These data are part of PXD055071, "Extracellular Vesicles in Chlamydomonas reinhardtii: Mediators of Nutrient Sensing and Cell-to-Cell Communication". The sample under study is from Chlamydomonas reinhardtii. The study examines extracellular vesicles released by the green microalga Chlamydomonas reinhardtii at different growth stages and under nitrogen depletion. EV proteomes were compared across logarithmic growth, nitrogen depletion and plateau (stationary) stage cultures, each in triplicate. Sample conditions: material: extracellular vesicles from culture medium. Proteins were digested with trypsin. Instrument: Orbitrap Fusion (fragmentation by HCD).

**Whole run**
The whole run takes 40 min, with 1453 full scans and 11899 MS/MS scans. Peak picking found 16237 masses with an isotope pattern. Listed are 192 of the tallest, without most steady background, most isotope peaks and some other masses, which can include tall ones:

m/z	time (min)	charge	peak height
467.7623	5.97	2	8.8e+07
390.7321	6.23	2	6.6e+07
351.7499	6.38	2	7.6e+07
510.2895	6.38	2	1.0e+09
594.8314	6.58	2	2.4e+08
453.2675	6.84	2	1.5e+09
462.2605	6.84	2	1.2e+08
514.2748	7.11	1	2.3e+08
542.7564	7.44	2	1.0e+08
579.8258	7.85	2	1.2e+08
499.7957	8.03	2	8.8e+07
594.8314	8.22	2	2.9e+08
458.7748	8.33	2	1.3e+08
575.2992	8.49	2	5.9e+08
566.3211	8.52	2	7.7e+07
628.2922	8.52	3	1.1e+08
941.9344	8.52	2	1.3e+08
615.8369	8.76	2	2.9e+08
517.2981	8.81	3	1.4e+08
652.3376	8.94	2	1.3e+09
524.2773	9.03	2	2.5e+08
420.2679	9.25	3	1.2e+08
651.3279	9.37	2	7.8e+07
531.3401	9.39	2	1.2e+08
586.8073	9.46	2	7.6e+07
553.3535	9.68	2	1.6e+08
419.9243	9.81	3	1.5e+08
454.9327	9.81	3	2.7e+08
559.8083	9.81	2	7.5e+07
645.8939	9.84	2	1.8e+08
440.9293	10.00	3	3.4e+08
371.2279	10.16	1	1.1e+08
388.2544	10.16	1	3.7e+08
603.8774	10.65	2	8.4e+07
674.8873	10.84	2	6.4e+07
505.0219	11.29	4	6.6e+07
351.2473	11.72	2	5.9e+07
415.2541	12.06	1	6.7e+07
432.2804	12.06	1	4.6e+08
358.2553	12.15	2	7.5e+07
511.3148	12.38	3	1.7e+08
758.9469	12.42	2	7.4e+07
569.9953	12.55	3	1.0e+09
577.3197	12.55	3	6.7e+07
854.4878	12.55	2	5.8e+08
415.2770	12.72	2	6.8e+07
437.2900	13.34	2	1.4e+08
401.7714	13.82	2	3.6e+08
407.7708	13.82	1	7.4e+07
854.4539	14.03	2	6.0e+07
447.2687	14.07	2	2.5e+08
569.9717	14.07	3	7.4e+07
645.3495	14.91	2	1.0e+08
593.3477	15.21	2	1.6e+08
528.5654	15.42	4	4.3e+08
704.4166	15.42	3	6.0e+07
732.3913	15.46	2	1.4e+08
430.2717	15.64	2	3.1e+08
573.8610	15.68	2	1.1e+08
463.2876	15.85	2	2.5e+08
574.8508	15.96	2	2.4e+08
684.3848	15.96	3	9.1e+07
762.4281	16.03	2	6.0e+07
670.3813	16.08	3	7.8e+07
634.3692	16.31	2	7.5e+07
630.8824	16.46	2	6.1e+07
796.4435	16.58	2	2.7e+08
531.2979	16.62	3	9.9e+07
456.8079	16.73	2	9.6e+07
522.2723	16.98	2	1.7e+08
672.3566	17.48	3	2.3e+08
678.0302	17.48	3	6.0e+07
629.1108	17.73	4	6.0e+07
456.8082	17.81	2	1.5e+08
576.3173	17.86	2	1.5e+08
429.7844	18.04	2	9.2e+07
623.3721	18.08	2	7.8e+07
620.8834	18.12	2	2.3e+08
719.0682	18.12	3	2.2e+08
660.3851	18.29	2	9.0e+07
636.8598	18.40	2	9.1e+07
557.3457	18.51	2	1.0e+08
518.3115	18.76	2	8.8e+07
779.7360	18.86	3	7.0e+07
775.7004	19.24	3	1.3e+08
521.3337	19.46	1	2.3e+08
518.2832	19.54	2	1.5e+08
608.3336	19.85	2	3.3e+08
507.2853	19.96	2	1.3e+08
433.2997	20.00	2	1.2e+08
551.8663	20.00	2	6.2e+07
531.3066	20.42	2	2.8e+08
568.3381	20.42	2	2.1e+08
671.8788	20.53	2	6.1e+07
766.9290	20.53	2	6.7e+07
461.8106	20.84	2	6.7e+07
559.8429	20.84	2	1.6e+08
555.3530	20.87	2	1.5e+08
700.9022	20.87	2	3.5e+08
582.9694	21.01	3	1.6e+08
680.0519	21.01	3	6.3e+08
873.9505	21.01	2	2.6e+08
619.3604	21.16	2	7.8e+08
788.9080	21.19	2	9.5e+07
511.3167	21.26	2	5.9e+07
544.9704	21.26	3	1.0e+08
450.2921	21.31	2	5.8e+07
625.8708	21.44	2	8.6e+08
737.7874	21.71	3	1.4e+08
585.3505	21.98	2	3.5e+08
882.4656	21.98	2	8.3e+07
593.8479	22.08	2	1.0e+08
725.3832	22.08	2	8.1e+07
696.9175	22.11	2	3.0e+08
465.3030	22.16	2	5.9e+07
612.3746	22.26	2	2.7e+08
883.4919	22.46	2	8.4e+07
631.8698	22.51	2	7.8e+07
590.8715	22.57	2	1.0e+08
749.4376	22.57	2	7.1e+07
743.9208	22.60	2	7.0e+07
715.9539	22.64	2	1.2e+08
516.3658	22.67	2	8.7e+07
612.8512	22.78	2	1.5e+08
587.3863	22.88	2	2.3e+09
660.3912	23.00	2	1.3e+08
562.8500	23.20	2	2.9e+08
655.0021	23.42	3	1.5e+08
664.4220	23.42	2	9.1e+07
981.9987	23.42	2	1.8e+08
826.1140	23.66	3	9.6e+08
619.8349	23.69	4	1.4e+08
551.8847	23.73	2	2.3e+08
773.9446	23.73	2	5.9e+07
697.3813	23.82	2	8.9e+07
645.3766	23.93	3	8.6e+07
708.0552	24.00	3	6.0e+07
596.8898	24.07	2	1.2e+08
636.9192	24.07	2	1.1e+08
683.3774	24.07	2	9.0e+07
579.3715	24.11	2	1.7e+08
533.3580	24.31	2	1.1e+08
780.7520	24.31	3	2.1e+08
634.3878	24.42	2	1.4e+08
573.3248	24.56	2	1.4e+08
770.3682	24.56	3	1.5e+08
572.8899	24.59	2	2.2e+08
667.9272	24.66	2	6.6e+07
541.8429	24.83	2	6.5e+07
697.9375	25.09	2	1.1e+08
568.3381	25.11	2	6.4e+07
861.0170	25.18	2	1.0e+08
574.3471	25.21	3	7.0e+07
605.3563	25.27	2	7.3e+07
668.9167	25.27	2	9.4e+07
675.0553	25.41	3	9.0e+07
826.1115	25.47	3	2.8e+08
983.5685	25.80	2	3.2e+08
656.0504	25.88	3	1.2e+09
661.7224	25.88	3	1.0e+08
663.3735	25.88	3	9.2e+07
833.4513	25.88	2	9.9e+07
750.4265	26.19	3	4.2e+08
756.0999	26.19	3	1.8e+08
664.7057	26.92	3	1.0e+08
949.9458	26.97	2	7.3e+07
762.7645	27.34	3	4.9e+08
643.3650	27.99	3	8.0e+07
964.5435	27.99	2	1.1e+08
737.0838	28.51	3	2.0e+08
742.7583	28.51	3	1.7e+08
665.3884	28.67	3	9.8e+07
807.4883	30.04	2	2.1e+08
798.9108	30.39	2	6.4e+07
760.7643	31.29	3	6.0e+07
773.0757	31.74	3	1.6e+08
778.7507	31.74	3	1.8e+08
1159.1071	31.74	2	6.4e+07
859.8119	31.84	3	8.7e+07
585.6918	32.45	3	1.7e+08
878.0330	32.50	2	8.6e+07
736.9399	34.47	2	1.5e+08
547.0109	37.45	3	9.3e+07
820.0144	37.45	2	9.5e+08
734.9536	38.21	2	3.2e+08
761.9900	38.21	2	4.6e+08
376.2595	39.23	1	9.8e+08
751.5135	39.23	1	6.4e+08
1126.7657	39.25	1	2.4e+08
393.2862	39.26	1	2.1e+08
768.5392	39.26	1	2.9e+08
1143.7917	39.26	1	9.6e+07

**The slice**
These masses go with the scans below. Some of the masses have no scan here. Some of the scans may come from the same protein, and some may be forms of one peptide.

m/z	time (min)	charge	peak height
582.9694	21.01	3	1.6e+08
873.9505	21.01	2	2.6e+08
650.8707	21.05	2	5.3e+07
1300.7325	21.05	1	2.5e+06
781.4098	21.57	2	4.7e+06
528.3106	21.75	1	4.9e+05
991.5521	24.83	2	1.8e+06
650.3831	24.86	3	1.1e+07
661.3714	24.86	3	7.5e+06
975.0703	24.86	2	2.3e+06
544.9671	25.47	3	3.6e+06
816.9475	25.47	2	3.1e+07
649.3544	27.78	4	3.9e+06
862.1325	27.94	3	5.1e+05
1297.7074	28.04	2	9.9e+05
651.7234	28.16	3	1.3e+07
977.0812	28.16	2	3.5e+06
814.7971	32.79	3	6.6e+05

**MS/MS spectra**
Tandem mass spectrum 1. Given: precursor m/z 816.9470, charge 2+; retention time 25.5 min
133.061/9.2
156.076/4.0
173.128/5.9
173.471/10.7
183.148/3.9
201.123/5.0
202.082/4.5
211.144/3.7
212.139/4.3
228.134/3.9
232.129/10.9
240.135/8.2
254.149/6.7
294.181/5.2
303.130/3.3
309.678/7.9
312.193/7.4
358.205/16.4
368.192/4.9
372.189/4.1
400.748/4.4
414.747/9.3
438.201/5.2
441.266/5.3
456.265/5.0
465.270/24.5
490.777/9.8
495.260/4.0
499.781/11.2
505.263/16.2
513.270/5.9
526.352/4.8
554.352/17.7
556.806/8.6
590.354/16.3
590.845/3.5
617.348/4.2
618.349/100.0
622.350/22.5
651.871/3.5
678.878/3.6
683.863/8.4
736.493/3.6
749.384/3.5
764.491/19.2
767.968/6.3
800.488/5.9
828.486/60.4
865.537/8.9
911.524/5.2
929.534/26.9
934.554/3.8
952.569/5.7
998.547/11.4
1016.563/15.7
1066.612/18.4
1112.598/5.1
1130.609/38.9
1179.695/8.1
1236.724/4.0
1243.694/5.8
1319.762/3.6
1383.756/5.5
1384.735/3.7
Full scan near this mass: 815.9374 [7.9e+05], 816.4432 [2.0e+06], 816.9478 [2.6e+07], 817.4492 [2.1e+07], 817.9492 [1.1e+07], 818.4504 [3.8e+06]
Likeliest peptide: [+229.1629]-M[+15.9949]QLPLTSNLGTVN (0.99)
Protein: Uncharacterized protein (CHLRE_09g392867v5, A0A2K3DCH9)
Assignments: 133.061 (y1); 173.128 (internal-TV-CO); 183.148 (internal-LP-CO); 201.123 (internal-TV); 202.082 (internal-SN); 211.144 (internal-LP); 228.134 (internal-NL); 232.129 (y2); 294.181 (internal-PLT-H2O); 303.130 (internal-TSN); 312.193 (internal-PLT); 372.189 (y4-H2O); 441.266 (b2-CH4SO); 505.263 (b2); 513.270 (internal-PLTSN); 554.352 (b3-CH4SO); 590.354 (a3); 618.349 (b3); 764.491 (b5-CH4SO); 800.488 (a5); 828.486 (b5); 865.537 (b6-CH4SO); 911.524 (b6-H2O); 929.534 (b6); 952.569 (b7-CH4SO); 998.547 (b7-H2O); 1016.563 (b7); 1066.612 (b8-CH4SO); 1112.598 (b8-H2O); 1130.609 (b8); 1179.695 (b9-CH4SO); 1236.724 (b10-CH4SO); 1243.694 (b9); 1383.756 (b11-H2O); 1384.735 (b11-NH3)

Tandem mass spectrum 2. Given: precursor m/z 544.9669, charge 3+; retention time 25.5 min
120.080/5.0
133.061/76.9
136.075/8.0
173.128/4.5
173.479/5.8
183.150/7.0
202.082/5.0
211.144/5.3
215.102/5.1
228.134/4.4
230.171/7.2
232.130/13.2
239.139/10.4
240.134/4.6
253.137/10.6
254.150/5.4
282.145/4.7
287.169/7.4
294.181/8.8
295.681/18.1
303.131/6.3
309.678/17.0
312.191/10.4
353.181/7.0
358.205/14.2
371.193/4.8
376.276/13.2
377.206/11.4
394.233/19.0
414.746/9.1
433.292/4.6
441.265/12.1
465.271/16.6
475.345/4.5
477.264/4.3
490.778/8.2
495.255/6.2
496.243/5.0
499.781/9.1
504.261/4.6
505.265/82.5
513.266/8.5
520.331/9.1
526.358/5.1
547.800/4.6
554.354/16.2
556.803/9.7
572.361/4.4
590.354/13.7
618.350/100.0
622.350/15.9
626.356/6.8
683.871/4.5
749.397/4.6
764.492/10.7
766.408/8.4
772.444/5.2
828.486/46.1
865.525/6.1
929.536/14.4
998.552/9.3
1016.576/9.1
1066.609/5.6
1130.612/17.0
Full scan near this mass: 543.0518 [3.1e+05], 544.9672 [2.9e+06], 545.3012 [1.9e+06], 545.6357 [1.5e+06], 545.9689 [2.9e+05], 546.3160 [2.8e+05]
Same neutral mass as scan 1, in a different charge state and at about the same time. Recurring here: that scan's b2, b3, b5, b6, b7, b8, y1 and y2.
Likeliest peptide: [+229.1629]-M[+15.9949]QLPLTSNLGTVN (0.99)
Protein: Uncharacterized protein (CHLRE_09g392867v5, A0A2K3DCH9)
Assignments: 133.061 (y1); 183.150 (internal-LP-CO); 202.082 (internal-SN); 211.144 (internal-LP); 215.102 (y2-NH3); 228.134 (internal-NL); 230.171 (cleaved tag); 232.130 (y2); 294.181 (internal-PLT-H2O); 303.131 (internal-TSN); 312.191 (internal-PLT); 377.206 (b1); 441.265 (b2-CH4SO); 505.265 (b2); 513.266 (internal-PLTSN); 554.354 (b3-CH4SO); 590.354 (a3); 618.350 (b3); 626.356 (internal-PLTSNL); 764.492 (b5-CH4SO); 828.486 (b5); 929.536 (b6); 998.552 (b7-H2O); 1016.576 (b7); 1066.609 (b8-CH4SO); 1130.612 (b8)

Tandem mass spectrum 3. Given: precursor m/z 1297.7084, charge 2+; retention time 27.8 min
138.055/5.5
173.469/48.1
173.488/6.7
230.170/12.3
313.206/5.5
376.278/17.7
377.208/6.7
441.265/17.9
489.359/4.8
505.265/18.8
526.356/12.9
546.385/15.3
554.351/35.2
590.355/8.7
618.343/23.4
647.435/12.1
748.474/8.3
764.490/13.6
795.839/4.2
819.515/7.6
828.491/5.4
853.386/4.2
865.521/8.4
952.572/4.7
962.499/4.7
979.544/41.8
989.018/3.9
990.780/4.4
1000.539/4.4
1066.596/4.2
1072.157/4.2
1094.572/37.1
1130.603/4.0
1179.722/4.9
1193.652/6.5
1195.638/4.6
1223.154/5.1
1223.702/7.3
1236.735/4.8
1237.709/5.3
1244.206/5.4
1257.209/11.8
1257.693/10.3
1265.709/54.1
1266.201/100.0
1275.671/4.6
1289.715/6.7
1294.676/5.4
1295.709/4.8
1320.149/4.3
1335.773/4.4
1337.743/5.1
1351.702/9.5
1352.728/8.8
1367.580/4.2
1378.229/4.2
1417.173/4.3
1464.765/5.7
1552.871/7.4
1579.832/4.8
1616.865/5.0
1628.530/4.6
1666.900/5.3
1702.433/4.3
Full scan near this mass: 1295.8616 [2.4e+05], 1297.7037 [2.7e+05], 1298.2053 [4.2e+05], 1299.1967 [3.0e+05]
Compared with scan 1, this peptide measures about 961.52 Da heavier. The peaks in common include scan 1's b2, b3, b5 and b8. Moved by the same mass: that scan's y1 to 1094.572 (y8 here), y2 to 1193.652 (y9 here).
Likeliest peptide: [+229.1629]-M[+15.9949]QLPLTSNLGTVN[+0.9840]C[+57.0215]ATTGIK[+229.1629] (0.99)
Protein: Uncharacterized protein (CHLRE_09g392867v5, A0A2K3DCH9)
Assignments: 230.170 (cleaved tag); 376.278 (y1); 377.208 (b1); 441.265 (b2-CH4SO); 489.359 (y2); 505.265 (b2); 546.385 (y3); 554.351 (b3-CH4SO); 590.355 (a3); 618.343 (b3); 647.435 (y4); 748.474 (y5); 764.490 (b5-CH4SO); 819.515 (y6); 828.491 (b5); 952.572 (b7-CH4SO); 962.499 (y7-NH3); 979.544 (y7); 989.018 (y17++); 1094.572 (y8); 1130.603 (b8); 1193.652 (y9); 1265.709 (precursor-CH4SO++); 1266.201 (precursor-CH4SO++ isotope); 1294.676 (y10); 1351.702 (y11); 1464.765 (y12)

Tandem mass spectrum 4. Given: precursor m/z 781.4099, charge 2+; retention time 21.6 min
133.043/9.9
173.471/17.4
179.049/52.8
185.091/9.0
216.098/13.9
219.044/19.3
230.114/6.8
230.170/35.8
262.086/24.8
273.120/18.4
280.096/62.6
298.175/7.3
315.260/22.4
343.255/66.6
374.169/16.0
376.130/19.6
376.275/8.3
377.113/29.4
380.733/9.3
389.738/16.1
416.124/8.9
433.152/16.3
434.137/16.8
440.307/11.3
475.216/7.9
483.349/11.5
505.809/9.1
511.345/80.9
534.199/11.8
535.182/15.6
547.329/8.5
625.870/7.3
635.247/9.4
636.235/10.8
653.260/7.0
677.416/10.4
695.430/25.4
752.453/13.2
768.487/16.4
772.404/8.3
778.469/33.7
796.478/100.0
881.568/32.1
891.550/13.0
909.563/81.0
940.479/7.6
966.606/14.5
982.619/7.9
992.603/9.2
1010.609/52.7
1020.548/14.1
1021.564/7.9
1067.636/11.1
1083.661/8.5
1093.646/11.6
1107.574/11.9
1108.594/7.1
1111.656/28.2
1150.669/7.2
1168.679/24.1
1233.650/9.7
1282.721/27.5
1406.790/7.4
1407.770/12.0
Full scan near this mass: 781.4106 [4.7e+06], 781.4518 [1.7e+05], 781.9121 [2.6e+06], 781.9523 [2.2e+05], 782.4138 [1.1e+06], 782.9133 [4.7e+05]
Likeliest peptide: [+229.1629]-LPAPSTITTGNTC[+57.0215] (0.99)
Protein: Uncharacterized protein (CHLRE_09g392867v5, A0A2K3DCH9)
Assignments: 133.043 (imm(C(cam))); 179.049 (y1); 185.091 (internal-PS); 216.098 (internal-NT); 230.170 (cleaved tag); 262.086 (y2-H2O); 273.120 (internal-TGN); 280.096 (y2); 315.260 (a1); 343.255 (b1); 374.169 (internal-TTGN); 376.130 (y3-H2O); 377.113 (y3-NH3); 433.152 (y4-H2O); 434.137 (y4-NH3); 440.307 (b2); 483.349 (a3); 511.345 (b3); 534.199 (y5-H2O); 535.182 (y5-NH3); 635.247 (y6-H2O); 636.235 (y6-NH3); 653.260 (y6); 677.416 (b5-H2O); 695.430 (b5); 768.487 (a6); 772.404 (precursor-H2O++); 778.469 (b6-H2O); 796.478 (b6); 881.568 (a7); 891.550 (b7-H2O); 909.563 (b7); 982.619 (a8); 992.603 (b8-H2O); 1010.609 (b8); 1083.661 (a9); 1093.646 (b9-H2O); 1111.656 (b9); 1150.669 (b10-H2O); 1168.679 (b10); 1282.721 (b11)

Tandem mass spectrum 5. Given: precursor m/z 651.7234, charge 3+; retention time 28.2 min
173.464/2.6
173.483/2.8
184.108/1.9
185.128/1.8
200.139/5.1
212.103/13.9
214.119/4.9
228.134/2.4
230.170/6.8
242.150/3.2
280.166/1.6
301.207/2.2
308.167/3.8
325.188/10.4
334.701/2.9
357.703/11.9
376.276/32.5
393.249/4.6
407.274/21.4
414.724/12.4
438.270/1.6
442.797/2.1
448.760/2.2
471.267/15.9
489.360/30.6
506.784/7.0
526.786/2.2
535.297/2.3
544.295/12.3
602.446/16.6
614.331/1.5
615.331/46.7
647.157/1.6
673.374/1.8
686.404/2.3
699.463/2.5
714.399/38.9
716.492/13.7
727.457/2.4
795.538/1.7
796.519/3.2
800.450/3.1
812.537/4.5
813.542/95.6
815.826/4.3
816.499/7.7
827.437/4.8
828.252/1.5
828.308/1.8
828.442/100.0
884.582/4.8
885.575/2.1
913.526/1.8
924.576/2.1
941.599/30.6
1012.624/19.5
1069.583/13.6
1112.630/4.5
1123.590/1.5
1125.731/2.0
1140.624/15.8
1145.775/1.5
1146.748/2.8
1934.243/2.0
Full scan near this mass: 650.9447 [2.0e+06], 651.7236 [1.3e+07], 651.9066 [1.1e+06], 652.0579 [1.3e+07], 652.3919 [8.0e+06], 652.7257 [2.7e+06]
Likeliest peptide: [+229.1629]-AAGDAVNIAGAPNLLK[+229.1629] (0.99)
Protein: Uncharacterized protein (CHLRE_09g392867v5, A0A2K3DCH9)
Assignments: 184.108 (internal-PN-CO); 185.128 (internal-IA); 200.139 (internal-NI-CO); 212.103 (internal-PN); 214.119 (internal-VN); 228.134 (internal-NI); 230.170 (cleaved tag); 242.150 (internal-IAG); 301.207 (b1); 325.188 (internal-PNL); 376.276 (y1); 407.274 (y5++); 438.270 (internal-PNLL); 442.797 (y6++); 489.360 (y2); 544.295 (b4); 602.446 (y3); 615.331 (b5); 686.404 (a6); 699.463 (y4-NH3); 714.399 (b6); 716.492 (y4); 796.519 (y5-NH3); 800.450 (a7); 813.542 (y5); 828.442 (b7); 884.582 (y6); 924.576 (y7-NH3); 941.599 (y7); 1069.583 (b10); 1112.630 (a11); 1123.590 (b11-NH3); 1125.731 (y9); 1140.624 (b11)

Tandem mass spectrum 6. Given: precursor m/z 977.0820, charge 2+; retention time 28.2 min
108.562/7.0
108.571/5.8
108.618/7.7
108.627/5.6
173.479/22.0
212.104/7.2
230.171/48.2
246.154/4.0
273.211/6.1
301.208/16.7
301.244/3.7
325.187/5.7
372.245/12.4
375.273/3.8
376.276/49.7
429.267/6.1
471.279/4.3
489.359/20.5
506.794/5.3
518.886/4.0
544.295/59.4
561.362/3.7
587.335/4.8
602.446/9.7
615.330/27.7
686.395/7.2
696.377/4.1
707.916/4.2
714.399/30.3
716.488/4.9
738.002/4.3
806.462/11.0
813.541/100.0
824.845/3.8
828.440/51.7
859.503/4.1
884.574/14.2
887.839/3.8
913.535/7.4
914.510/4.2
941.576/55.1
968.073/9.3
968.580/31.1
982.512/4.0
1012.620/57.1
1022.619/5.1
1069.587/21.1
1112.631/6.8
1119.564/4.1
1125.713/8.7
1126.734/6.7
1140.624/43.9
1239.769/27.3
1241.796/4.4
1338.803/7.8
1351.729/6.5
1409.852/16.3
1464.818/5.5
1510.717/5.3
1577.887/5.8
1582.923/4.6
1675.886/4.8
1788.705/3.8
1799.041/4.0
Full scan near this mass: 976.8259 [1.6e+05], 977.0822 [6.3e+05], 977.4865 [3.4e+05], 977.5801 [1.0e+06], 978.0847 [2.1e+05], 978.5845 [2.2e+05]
The same neutral mass as scan 5, at another charge and at about the same time. Recurring here: that scan's b11, y1, y2, y3, y4, y5, y6 and y9.
Likeliest peptide: [+229.1629]-AAGDAVNIAGAPNLLK[+229.1629] (0.99)
Protein: Uncharacterized protein (CHLRE_09g392867v5, A0A2K3DCH9)
Assignments: 212.104 (internal-PN); 230.171 (cleaved tag); 273.211 (a1); 301.208 (b1); 325.187 (internal-PNL); 372.245 (b2); 376.276 (y1); 429.267 (b3); 489.359 (y2); 544.295 (b4); 587.335 (a5); 602.446 (y3); 615.330 (b5); 714.399 (b6); 716.488 (y4); 813.541 (y5); 828.440 (b7); 884.574 (y6); 968.073 (precursor-H2O++); 1069.587 (b10); 1112.631 (a11); 1125.713 (y9); 1140.624 (b11); 1239.769 (y10); 1351.729 (b13); 1464.818 (b14); 1577.887 (b15)

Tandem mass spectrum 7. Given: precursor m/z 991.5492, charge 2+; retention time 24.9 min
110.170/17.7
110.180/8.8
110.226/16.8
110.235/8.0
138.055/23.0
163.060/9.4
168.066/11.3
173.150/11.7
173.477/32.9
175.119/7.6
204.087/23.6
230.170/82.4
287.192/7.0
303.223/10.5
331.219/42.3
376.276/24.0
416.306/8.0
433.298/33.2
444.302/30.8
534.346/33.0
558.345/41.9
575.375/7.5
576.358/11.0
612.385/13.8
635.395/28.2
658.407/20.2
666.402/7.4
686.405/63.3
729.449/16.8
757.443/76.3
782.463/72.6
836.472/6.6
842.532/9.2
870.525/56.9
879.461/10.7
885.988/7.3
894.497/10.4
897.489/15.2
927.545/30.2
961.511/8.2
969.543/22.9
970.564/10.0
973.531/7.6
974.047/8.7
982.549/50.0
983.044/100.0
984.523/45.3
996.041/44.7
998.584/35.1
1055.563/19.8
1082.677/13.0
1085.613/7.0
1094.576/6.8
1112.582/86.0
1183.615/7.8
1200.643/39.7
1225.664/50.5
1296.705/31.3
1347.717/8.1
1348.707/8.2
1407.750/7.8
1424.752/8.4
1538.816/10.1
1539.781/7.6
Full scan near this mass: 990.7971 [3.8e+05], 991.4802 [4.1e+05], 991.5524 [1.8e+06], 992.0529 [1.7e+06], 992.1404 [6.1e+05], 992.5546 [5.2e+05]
Likeliest peptide: [+229.1629]-TLNQALGASDFTTGK[+229.1629] (0.99)
Protein: Uncharacterized protein (CHLRE_09g392867v5, A0A2K3DCH9)
Assignments: 230.170 (cleaved tag); 303.223 (a1); 331.219 (b1); 376.276 (y1); 416.306 (a2); 433.298 (y2); 444.302 (b2); 534.346 (y3); 558.345 (b3); 635.395 (y4); 658.407 (a4); 686.405 (b4); 729.449 (a5); 757.443 (b5); 782.463 (y5); 842.532 (a6); 870.525 (b6); 897.489 (y6); 927.545 (b7); 982.549 (precursor-H2O++); 983.044 (precursor-NH3++); 984.523 (y7); 998.584 (b8); 1055.563 (y8); 1085.613 (b9); 1094.576 (y9-H2O); 1112.582 (y9); 1183.615 (b10-NH3); 1200.643 (b10); 1225.664 (y10); 1296.705 (y11); 1347.717 (b11); 1424.752 (y12); 1538.816 (y13)

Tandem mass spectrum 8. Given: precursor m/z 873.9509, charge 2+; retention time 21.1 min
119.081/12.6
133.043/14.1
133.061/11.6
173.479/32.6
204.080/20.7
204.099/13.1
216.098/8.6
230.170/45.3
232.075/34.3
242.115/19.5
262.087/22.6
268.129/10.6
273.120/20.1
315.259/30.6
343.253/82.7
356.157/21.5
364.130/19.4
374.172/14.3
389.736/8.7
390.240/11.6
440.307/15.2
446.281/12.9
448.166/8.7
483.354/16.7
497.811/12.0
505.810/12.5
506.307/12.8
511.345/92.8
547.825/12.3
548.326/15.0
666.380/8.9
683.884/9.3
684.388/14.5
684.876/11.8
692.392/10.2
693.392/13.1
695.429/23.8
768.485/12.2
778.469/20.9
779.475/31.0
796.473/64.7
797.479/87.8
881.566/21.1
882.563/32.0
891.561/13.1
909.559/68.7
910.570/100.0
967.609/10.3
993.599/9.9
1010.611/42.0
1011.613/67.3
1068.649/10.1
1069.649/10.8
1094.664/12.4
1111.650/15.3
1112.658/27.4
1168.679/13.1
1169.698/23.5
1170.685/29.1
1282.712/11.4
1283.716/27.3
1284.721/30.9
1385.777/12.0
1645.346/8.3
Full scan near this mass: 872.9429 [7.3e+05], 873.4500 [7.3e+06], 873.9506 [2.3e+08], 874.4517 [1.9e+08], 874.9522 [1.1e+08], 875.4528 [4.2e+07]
Against scan 4, the neutral mass is about 185.08 Da heavier. Recurring here: scan 4's b3, b5, b6, b7, b8, b9, b10 and b11. Moved by the same mass: scan 4's y1 to 364.130 (y3 here).
Likeliest peptide: [+229.1629]-LPAPSTITTGNTC[+57.0215]AN (0.99)
Protein: Uncharacterized protein (CHLRE_09g392867v5, A0A2K3DCH9)
Assignments: 133.043 (imm(C(cam))); 133.061 (y1); 204.099 (y2); 230.170 (cleaved tag); 273.120 (internal-TGN); 315.259 (a1); 343.253 (b1); 364.130 (y3); 440.307 (b2); 483.354 (a3); 511.345 (b3); 695.429 (b5); 768.485 (a6); 778.469 (b6-H2O); 796.473 (b6); 881.566 (a7); 891.561 (b7-H2O); 909.559 (b7); 1010.611 (b8); 1111.650 (b9); 1168.679 (b10); 1282.712 (b11)

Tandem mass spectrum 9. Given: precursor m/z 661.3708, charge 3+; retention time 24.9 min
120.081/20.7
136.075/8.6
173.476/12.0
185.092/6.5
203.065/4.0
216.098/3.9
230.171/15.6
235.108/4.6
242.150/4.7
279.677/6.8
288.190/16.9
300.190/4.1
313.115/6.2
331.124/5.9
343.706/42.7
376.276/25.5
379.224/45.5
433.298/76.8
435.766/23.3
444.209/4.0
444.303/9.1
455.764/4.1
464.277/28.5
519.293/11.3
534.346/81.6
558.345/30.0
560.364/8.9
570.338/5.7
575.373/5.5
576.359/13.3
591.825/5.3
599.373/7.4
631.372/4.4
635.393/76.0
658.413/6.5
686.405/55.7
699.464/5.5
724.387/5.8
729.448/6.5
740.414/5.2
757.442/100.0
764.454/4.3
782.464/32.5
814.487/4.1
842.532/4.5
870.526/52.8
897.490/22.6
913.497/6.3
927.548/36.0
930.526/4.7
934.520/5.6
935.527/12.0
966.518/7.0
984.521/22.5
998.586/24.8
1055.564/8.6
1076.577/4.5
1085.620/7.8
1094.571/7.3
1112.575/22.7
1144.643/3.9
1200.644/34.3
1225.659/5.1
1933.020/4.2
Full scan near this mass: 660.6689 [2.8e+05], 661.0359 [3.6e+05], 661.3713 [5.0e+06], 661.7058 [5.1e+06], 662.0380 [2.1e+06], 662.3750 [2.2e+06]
Same neutral mass as scan 7, in a different charge state and at about the same time. Shared peaks include scan 7's y3, y4, y5, y6, y7, y8, y9 and y10.
Likeliest peptide: [+229.1629]-TLNQALGASDFTTGK[+229.1629] (0.99)
Protein: Uncharacterized protein (CHLRE_09g392867v5, A0A2K3DCH9)
Assignments: 120.081 (imm(F)); 203.065 (internal-SD); 216.098 (internal-GAS); 230.171 (cleaved tag); 242.150 (internal-ALG); 331.124 (internal-GASD); 376.276 (y1); 433.298 (y2); 444.303 (b2); 534.346 (y3); 558.345 (b3); 635.393 (y4); 658.413 (a4); 686.405 (b4); 729.448 (a5); 740.414 (b5-NH3); 757.442 (b5); 764.454 (y5-H2O); 782.464 (y5); 842.532 (a6); 870.526 (b6); 897.490 (y6); 927.548 (b7); 966.518 (y7-H2O); 984.521 (y7); 998.586 (b8); 1055.564 (y8); 1085.620 (b9); 1094.571 (y9-H2O); 1112.575 (y9); 1200.644 (b10); 1225.659 (y10)

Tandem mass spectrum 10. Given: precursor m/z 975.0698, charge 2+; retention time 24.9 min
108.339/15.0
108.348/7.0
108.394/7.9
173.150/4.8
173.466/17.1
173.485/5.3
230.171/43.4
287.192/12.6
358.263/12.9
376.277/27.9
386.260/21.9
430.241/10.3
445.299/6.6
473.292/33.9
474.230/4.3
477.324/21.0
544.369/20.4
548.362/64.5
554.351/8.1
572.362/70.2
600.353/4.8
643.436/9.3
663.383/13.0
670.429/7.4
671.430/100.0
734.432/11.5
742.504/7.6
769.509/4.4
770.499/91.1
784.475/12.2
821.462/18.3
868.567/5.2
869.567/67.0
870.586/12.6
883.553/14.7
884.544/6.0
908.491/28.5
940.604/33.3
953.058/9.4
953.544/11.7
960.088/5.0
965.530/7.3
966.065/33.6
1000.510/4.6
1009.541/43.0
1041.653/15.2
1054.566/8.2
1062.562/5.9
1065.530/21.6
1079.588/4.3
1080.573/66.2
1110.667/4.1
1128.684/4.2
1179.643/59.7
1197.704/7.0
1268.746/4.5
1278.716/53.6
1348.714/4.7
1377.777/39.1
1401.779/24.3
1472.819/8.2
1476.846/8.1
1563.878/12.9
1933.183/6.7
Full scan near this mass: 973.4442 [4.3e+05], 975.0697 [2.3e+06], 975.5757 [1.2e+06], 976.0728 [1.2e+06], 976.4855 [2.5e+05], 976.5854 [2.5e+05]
Likeliest peptide: [+229.1629]-GVSVVVVATSSADATK[+229.1629] (0.99)
Protein: Uncharacterized protein (CHLRE_09g392867v5, A0A2K3DCH9)
Assignments: 230.171 (cleaved tag); 287.192 (b1); 358.263 (a2); 376.277 (y1); 386.260 (b2); 445.299 (a3); 473.292 (b3); 477.324 (y2); 544.369 (a4); 548.362 (y3); 554.351 (b4-H2O); 572.362 (b4); 643.436 (a5); 663.383 (y4); 671.430 (b5); 734.432 (y5); 742.504 (a6); 770.499 (b6); 821.462 (y6); 869.567 (b7); 908.491 (y7); 940.604 (b8); 966.065 (precursor-H2O++); 1009.541 (y8); 1041.653 (b9); 1062.562 (y9-H2O); 1080.573 (y9); 1110.667 (b10-H2O); 1128.684 (b10); 1179.643 (y10); 1197.704 (b11-H2O); 1268.746 (b12-H2O); 1278.716 (y11); 1377.777 (y12); 1401.779 (b13); 1472.819 (b14); 1476.846 (y13); 1563.878 (y14)

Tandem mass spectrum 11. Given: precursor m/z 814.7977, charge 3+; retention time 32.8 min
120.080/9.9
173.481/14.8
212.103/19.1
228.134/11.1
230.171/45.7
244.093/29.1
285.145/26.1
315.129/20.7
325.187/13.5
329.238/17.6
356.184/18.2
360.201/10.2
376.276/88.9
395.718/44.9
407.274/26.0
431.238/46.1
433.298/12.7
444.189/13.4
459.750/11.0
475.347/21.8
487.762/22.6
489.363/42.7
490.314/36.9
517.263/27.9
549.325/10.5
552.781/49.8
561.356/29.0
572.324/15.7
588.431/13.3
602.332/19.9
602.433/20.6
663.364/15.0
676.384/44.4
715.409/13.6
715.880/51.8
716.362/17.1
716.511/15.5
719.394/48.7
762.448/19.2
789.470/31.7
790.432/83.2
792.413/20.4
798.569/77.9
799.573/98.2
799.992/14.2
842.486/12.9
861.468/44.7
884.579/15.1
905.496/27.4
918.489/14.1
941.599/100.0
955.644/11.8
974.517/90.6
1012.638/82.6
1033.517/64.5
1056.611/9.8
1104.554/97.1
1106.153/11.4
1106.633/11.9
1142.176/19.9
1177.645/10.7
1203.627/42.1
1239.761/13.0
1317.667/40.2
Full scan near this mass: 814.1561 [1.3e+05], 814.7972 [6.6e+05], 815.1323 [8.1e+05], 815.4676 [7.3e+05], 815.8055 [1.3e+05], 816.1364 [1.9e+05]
Compared with scan 6, the neutral mass is about 489.22 Da heavier. Shared peaks include that scan's y1, y2, y6 and y10. Shifted by that mass: scan 6's b1 to 790.432 (b5 here), b2 to 861.468 (b6 here), b3 to 918.489 (b7 here), b4 to 1033.517 (b8 here), b5 to 1104.554 (b9 here).
Likeliest peptide: [+229.1629]-VDQFAAGDAVNIAGAPNLLK[+229.1629] (0.99)
Protein: Uncharacterized protein (CHLRE_09g392867v5, A0A2K3DCH9)
Assignments: 120.080 (imm(F)); 212.103 (internal-PN); 228.134 (internal-NI); 230.171 (cleaved tag); 244.093 (internal-DQ); 315.129 (internal-AAGD); 325.187 (internal-PNL); 329.238 (b1); 376.276 (y1); 407.274 (y5++); 489.363 (y2); 572.324 (b3); 719.394 (b4); 790.432 (b5); 861.468 (b6); 884.579 (y6); 918.489 (b7); 941.599 (y7); 1012.638 (y8); 1033.517 (b8); 1104.554 (b9); 1203.627 (b10); 1239.761 (y10); 1317.667 (b11)

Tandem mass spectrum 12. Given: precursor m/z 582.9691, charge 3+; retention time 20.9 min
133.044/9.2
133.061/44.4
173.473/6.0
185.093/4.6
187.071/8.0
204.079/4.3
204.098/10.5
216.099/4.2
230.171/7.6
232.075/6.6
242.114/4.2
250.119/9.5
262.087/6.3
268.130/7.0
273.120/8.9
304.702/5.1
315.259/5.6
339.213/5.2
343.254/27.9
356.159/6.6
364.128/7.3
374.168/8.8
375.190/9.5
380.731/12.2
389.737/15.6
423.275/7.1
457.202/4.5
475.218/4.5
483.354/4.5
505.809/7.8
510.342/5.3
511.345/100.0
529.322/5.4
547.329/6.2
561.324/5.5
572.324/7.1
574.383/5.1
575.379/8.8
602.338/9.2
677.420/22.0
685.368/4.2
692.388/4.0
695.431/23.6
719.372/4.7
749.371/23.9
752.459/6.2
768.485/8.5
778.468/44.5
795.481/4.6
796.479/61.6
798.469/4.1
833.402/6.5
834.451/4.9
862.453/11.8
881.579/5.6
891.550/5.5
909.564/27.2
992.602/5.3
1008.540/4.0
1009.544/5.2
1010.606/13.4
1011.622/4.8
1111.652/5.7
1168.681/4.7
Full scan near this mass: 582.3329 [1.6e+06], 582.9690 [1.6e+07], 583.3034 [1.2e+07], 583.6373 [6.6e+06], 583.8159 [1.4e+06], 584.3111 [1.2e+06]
Same neutral mass as scan 8, at another charge and at about the same time. Shared peaks include scan 8's b6, b7, b8, b9, b10, y1, y2 and y3.
Likeliest peptide: [+229.1629]-LPAPSTITTGNTC[+57.0215]AN (0.99)
Protein: Uncharacterized protein (CHLRE_09g392867v5, A0A2K3DCH9)
Assignments: 133.044 (imm(C(cam))); 133.061 (y1); 185.093 (internal-PS); 187.071 (y2-NH3); 204.079 (internal-C[+57.0215]A-CO); 204.098 (y2); 216.099 (internal-NT); 230.171 (cleaved tag); 232.075 (internal-C[+57.0215]A); 262.087 (internal-TC[+57.0215]); 273.120 (internal-TGN); 315.259 (a1); 343.254 (b1); 364.128 (y3); 374.168 (internal-TTGN); 483.354 (a3); 511.345 (b3); 677.420 (b5-H2O); 695.431 (b5); 768.485 (a6); 778.468 (b6-H2O); 796.479 (b6); 891.550 (b7-H2O); 909.564 (b7); 992.602 (b8-H2O); 1010.606 (b8); 1111.652 (b9); 1168.681 (b10)

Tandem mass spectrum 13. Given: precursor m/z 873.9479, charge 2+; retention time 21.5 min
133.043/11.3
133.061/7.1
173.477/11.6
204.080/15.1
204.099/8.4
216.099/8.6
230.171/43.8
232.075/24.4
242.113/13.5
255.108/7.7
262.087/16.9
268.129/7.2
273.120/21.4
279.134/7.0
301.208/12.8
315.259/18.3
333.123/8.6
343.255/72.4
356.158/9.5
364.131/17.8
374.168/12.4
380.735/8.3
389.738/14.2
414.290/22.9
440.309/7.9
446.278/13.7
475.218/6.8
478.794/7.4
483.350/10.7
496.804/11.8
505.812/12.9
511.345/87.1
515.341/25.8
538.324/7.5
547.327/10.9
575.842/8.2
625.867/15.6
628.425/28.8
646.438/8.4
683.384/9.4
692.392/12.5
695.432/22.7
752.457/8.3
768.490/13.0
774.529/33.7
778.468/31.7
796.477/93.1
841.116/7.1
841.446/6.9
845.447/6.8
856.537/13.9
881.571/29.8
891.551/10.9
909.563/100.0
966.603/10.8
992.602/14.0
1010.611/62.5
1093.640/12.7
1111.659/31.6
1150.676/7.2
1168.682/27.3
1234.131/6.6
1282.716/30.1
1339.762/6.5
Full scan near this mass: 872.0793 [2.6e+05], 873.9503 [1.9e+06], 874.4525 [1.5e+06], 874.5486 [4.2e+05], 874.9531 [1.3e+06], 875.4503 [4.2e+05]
Same neutral mass as scan 12, at another charge. Recurring here: that scan's b6, b7, b8, b9, b10, y1, y2 and y3.
Likeliest peptide: [+229.1629]-LPAPSTITTGNTC[+57.0215]AN (0.99)
Protein: Uncharacterized protein (CHLRE_09g392867v5, A0A2K3DCH9)
Assignments: 133.043 (imm(C(cam))); 133.061 (y1); 204.080 (internal-C[+57.0215]A-CO); 204.099 (y2); 216.099 (internal-NT); 230.171 (cleaved tag); 232.075 (internal-C[+57.0215]A); 255.108 (internal-TGN-H2O); 262.087 (internal-TC[+57.0215]); 273.120 (internal-TGN); 315.259 (a1); 333.123 (internal-TC[+57.0215]A); 343.255 (b1); 364.131 (y3); 374.168 (internal-TTGN); 440.309 (b2); 483.350 (a3); 511.345 (b3); 695.432 (b5); 778.468 (b6-H2O); 796.477 (b6); 881.571 (a7); 891.551 (b7-H2O); 909.563 (b7); 992.602 (b8-H2O); 1010.611 (b8); 1093.640 (b9-H2O); 1111.659 (b9); 1150.676 (b10-H2O); 1168.682 (b10); 1282.716 (b11)

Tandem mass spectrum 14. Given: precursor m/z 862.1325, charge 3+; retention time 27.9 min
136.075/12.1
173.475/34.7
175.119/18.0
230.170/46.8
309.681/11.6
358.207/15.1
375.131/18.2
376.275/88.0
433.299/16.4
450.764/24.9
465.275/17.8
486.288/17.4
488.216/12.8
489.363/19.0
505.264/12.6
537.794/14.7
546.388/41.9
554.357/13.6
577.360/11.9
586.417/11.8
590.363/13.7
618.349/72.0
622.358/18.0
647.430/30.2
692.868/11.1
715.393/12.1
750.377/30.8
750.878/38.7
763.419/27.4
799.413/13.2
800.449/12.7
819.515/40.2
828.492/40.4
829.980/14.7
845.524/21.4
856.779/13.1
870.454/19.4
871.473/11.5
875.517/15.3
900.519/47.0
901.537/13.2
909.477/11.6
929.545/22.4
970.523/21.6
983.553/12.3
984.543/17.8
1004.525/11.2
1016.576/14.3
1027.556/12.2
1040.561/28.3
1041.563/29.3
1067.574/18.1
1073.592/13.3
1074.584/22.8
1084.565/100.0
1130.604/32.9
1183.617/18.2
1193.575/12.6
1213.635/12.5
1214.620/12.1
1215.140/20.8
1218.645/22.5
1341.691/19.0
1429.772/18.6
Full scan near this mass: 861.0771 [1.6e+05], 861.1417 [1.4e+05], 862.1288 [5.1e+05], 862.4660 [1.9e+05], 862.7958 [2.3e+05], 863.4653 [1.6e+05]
Relative to scan 3, this peptide measures about 10.03 Da lighter. Recurring here: that scan's b3, b5, b8, y1, y2, y3, y4 and y6. Shifted by that mass: scan 3's y8 to 1084.565, y9 to 1183.617, y11 to 1341.691.
Likeliest peptide: [+229.1629]-M[+15.9949]QLPLTSNLGTVNC[+47.9847]ATTGIK[+229.1629] (0.90)
Protein: Uncharacterized protein (CHLRE_09g392867v5, A0A2K3DCH9)
Assignments: 230.170 (cleaved tag); 376.275 (y1); 489.363 (y2); 505.264 (b2); 546.388 (y3); 590.363 (a3); 618.349 (b3); 647.430 (y4); 715.393 (b4); 819.515 (y6); 828.492 (b5); 870.454 (y15-NH3++); 901.537 (a6); 929.545 (b6); 970.523 (y7); 1016.576 (b7); 1040.561 (y18++); 1084.565 (y8); 1130.604 (b8); 1183.617 (y9); 1341.691 (y11)

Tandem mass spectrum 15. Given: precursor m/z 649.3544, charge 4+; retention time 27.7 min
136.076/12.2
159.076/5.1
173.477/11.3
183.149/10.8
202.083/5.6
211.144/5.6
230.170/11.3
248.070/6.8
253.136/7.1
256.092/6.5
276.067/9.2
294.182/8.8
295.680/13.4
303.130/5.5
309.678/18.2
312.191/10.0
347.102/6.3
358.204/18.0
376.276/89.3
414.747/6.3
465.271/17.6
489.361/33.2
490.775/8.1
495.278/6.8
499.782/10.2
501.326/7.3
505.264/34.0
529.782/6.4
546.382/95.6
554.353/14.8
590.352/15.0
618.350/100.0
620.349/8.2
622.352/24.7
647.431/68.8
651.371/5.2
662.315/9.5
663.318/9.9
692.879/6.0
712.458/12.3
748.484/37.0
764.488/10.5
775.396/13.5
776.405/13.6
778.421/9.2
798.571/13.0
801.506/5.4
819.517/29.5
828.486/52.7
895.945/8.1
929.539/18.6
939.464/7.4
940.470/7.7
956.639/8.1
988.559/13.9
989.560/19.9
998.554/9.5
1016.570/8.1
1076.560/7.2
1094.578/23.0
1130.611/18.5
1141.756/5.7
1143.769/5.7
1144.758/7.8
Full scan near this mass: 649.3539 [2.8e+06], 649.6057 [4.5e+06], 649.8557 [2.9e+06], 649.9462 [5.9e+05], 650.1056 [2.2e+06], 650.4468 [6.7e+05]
Same neutral mass as scan 3, at another charge and at about the same time. Shared peaks include that scan's b8, y1, y2, y3, y4, y5, y6 and y8.
Likeliest peptide: [+229.1629]-M[+15.9949]QLPLTSNLGTVN[+0.9840]C[+57.0215]ATTGIK[+229.1629] (0.95)
Protein: Uncharacterized protein (CHLRE_09g392867v5, A0A2K3DCH9)
Assignments: 159.076 (internal-GT); 183.149 (internal-LP-CO); 202.083 (internal-SN); 211.144 (internal-LP); 230.170 (cleaved tag); 248.070 (internal-N[+0.9840]C[+57.0215]-CO); 276.067 (internal-N[+0.9840]C[+57.0215]); 294.182 (internal-PLT-H2O); 303.130 (internal-TSN); 312.191 (internal-PLT); 347.102 (internal-N[+0.9840]C[+57.0215]A); 376.276 (y1); 489.361 (y2); 505.264 (b2); 546.382 (y3); 554.353 (b3-CH4SO); 590.352 (a3); 618.350 (b3); 647.431 (y4); 748.484 (y5); 764.488 (b5-CH4SO); 801.506 (y6-H2O); 819.517 (y6); 828.486 (b5); 929.539 (b6); 998.554 (b7-H2O); 1016.570 (b7); 1076.560 (y8-H2O); 1094.578 (y8); 1130.611 (b8)

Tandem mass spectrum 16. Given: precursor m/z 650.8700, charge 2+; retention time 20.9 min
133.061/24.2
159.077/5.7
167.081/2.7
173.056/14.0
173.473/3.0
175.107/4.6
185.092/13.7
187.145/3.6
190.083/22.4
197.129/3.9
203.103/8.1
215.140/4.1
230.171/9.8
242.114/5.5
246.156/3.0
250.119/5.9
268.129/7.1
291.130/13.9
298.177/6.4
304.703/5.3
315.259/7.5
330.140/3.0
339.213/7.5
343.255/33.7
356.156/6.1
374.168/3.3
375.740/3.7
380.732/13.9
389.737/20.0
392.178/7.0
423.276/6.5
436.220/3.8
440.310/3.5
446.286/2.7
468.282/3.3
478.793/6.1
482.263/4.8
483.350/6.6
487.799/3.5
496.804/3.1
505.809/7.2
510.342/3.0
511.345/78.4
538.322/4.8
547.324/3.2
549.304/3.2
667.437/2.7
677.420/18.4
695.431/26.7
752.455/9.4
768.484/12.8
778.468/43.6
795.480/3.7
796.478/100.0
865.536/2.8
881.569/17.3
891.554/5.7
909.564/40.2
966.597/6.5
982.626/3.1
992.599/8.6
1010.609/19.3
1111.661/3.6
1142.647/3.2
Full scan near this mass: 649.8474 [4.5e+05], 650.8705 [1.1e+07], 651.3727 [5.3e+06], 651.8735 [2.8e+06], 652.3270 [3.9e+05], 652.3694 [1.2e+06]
Relative to scan 4, the neutral mass is about 261.08 Da lighter. Shared peaks include that scan's b1, b2, b3, b5, b6, b7, b8 and b9. Shifted by that mass: that scan's y6 to 392.178 (y4 here).
Likeliest peptide: [+229.1629]-LPAPSTITTGN (0.99)
Protein: Uncharacterized protein (CHLRE_09g392867v5, A0A2K3DCH9)
Assignments: 133.061 (y1); 159.077 (internal-TG); 167.081 (internal-PS-H2O); 173.056 (y2-NH3); 175.107 (internal-TT-CO); 185.092 (internal-PS); 187.145 (internal-TI-CO); 190.083 (y2); 197.129 (internal-TI-H2O); 203.103 (internal-TT); 215.140 (internal-TI); 230.171 (cleaved tag); 291.130 (y3); 315.259 (a1); 343.255 (b1); 374.168 (y4-H2O); 392.178 (y4); 440.310 (b2); 483.350 (a3); 511.345 (b3); 667.437 (a5); 677.420 (b5-H2O); 695.431 (b5); 768.484 (a6); 778.468 (b6-H2O); 796.478 (b6); 881.569 (a7); 891.554 (b7-H2O); 909.564 (b7); 992.599 (b8-H2O); 1010.609 (b8); 1111.661 (b9)

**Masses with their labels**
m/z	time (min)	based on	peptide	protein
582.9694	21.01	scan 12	[+229.1629]-LPAPSTITTGNTC[+57.0215]AN	Uncharacterized protein (A0A2K3DCH9)
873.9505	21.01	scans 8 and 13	[+229.1629]-LPAPSTITTGNTC[+57.0215]AN	Uncharacterized protein (A0A2K3DCH9)
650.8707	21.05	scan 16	[+229.1629]-LPAPSTITTGN	Uncharacterized protein (A0A2K3DCH9)
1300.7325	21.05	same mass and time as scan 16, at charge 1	[+229.1629]-LPAPSTITTGN	Uncharacterized protein (A0A2K3DCH9)
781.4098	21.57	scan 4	[+229.1629]-LPAPSTITTGNTC[+57.0215]	Uncharacterized protein (A0A2K3DCH9)
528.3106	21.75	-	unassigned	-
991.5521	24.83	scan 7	[+229.1629]-TLNQALGASDFTTGK[+229.1629]	Uncharacterized protein (A0A2K3DCH9)
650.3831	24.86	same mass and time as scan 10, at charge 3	[+229.1629]-GVSVVVVATSSADATK[+229.1629]	Uncharacterized protein (A0A2K3DCH9)
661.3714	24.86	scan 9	[+229.1629]-TLNQALGASDFTTGK[+229.1629]	Uncharacterized protein (A0A2K3DCH9)
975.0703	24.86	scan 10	[+229.1629]-GVSVVVVATSSADATK[+229.1629]	Uncharacterized protein (A0A2K3DCH9)
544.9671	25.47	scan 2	[+229.1629]-M[+15.9949]QLPLTSNLGTVN	Uncharacterized protein (A0A2K3DCH9)
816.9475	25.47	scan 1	[+229.1629]-M[+15.9949]QLPLTSNLGTVN	Uncharacterized protein (A0A2K3DCH9)
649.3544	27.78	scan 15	[+229.1629]-M[+15.9949]QLPLTSNLGTVN[+0.9840]C[+57.0215]ATTGIK[+229.1629]	Uncharacterized protein (A0A2K3DCH9)
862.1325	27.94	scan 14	[+229.1629]-M[+15.9949]QLPLTSNLGTVNC[+47.9847]ATTGIK[+229.1629]	Uncharacterized protein (A0A2K3DCH9)
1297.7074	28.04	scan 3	[+229.1629]-M[+15.9949]QLPLTSNLGTVN[+0.9840]C[+57.0215]ATTGIK[+229.1629]	Uncharacterized protein (A0A2K3DCH9)
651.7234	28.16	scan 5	[+229.1629]-AAGDAVNIAGAPNLLK[+229.1629]	Uncharacterized protein (A0A2K3DCH9)
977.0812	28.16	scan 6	[+229.1629]-AAGDAVNIAGAPNLLK[+229.1629]	Uncharacterized protein (A0A2K3DCH9)
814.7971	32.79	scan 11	[+229.1629]-VDQFAAGDAVNIAGAPNLLK[+229.1629]	Uncharacterized protein (A0A2K3DCH9)

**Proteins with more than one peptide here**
- Scans 1, 2, 3, 4, 5, 6, 7, 8, 9, 10, 11, 12, 13, 14, 15 and 16: 9 peptides of Uncharacterized protein (CHLRE_09g392867v5, A0A2K3DCH9). These scans cover residues 2380-2399, 2430-2460, 2506-2520 and 2546-2565 of its 4389 residues.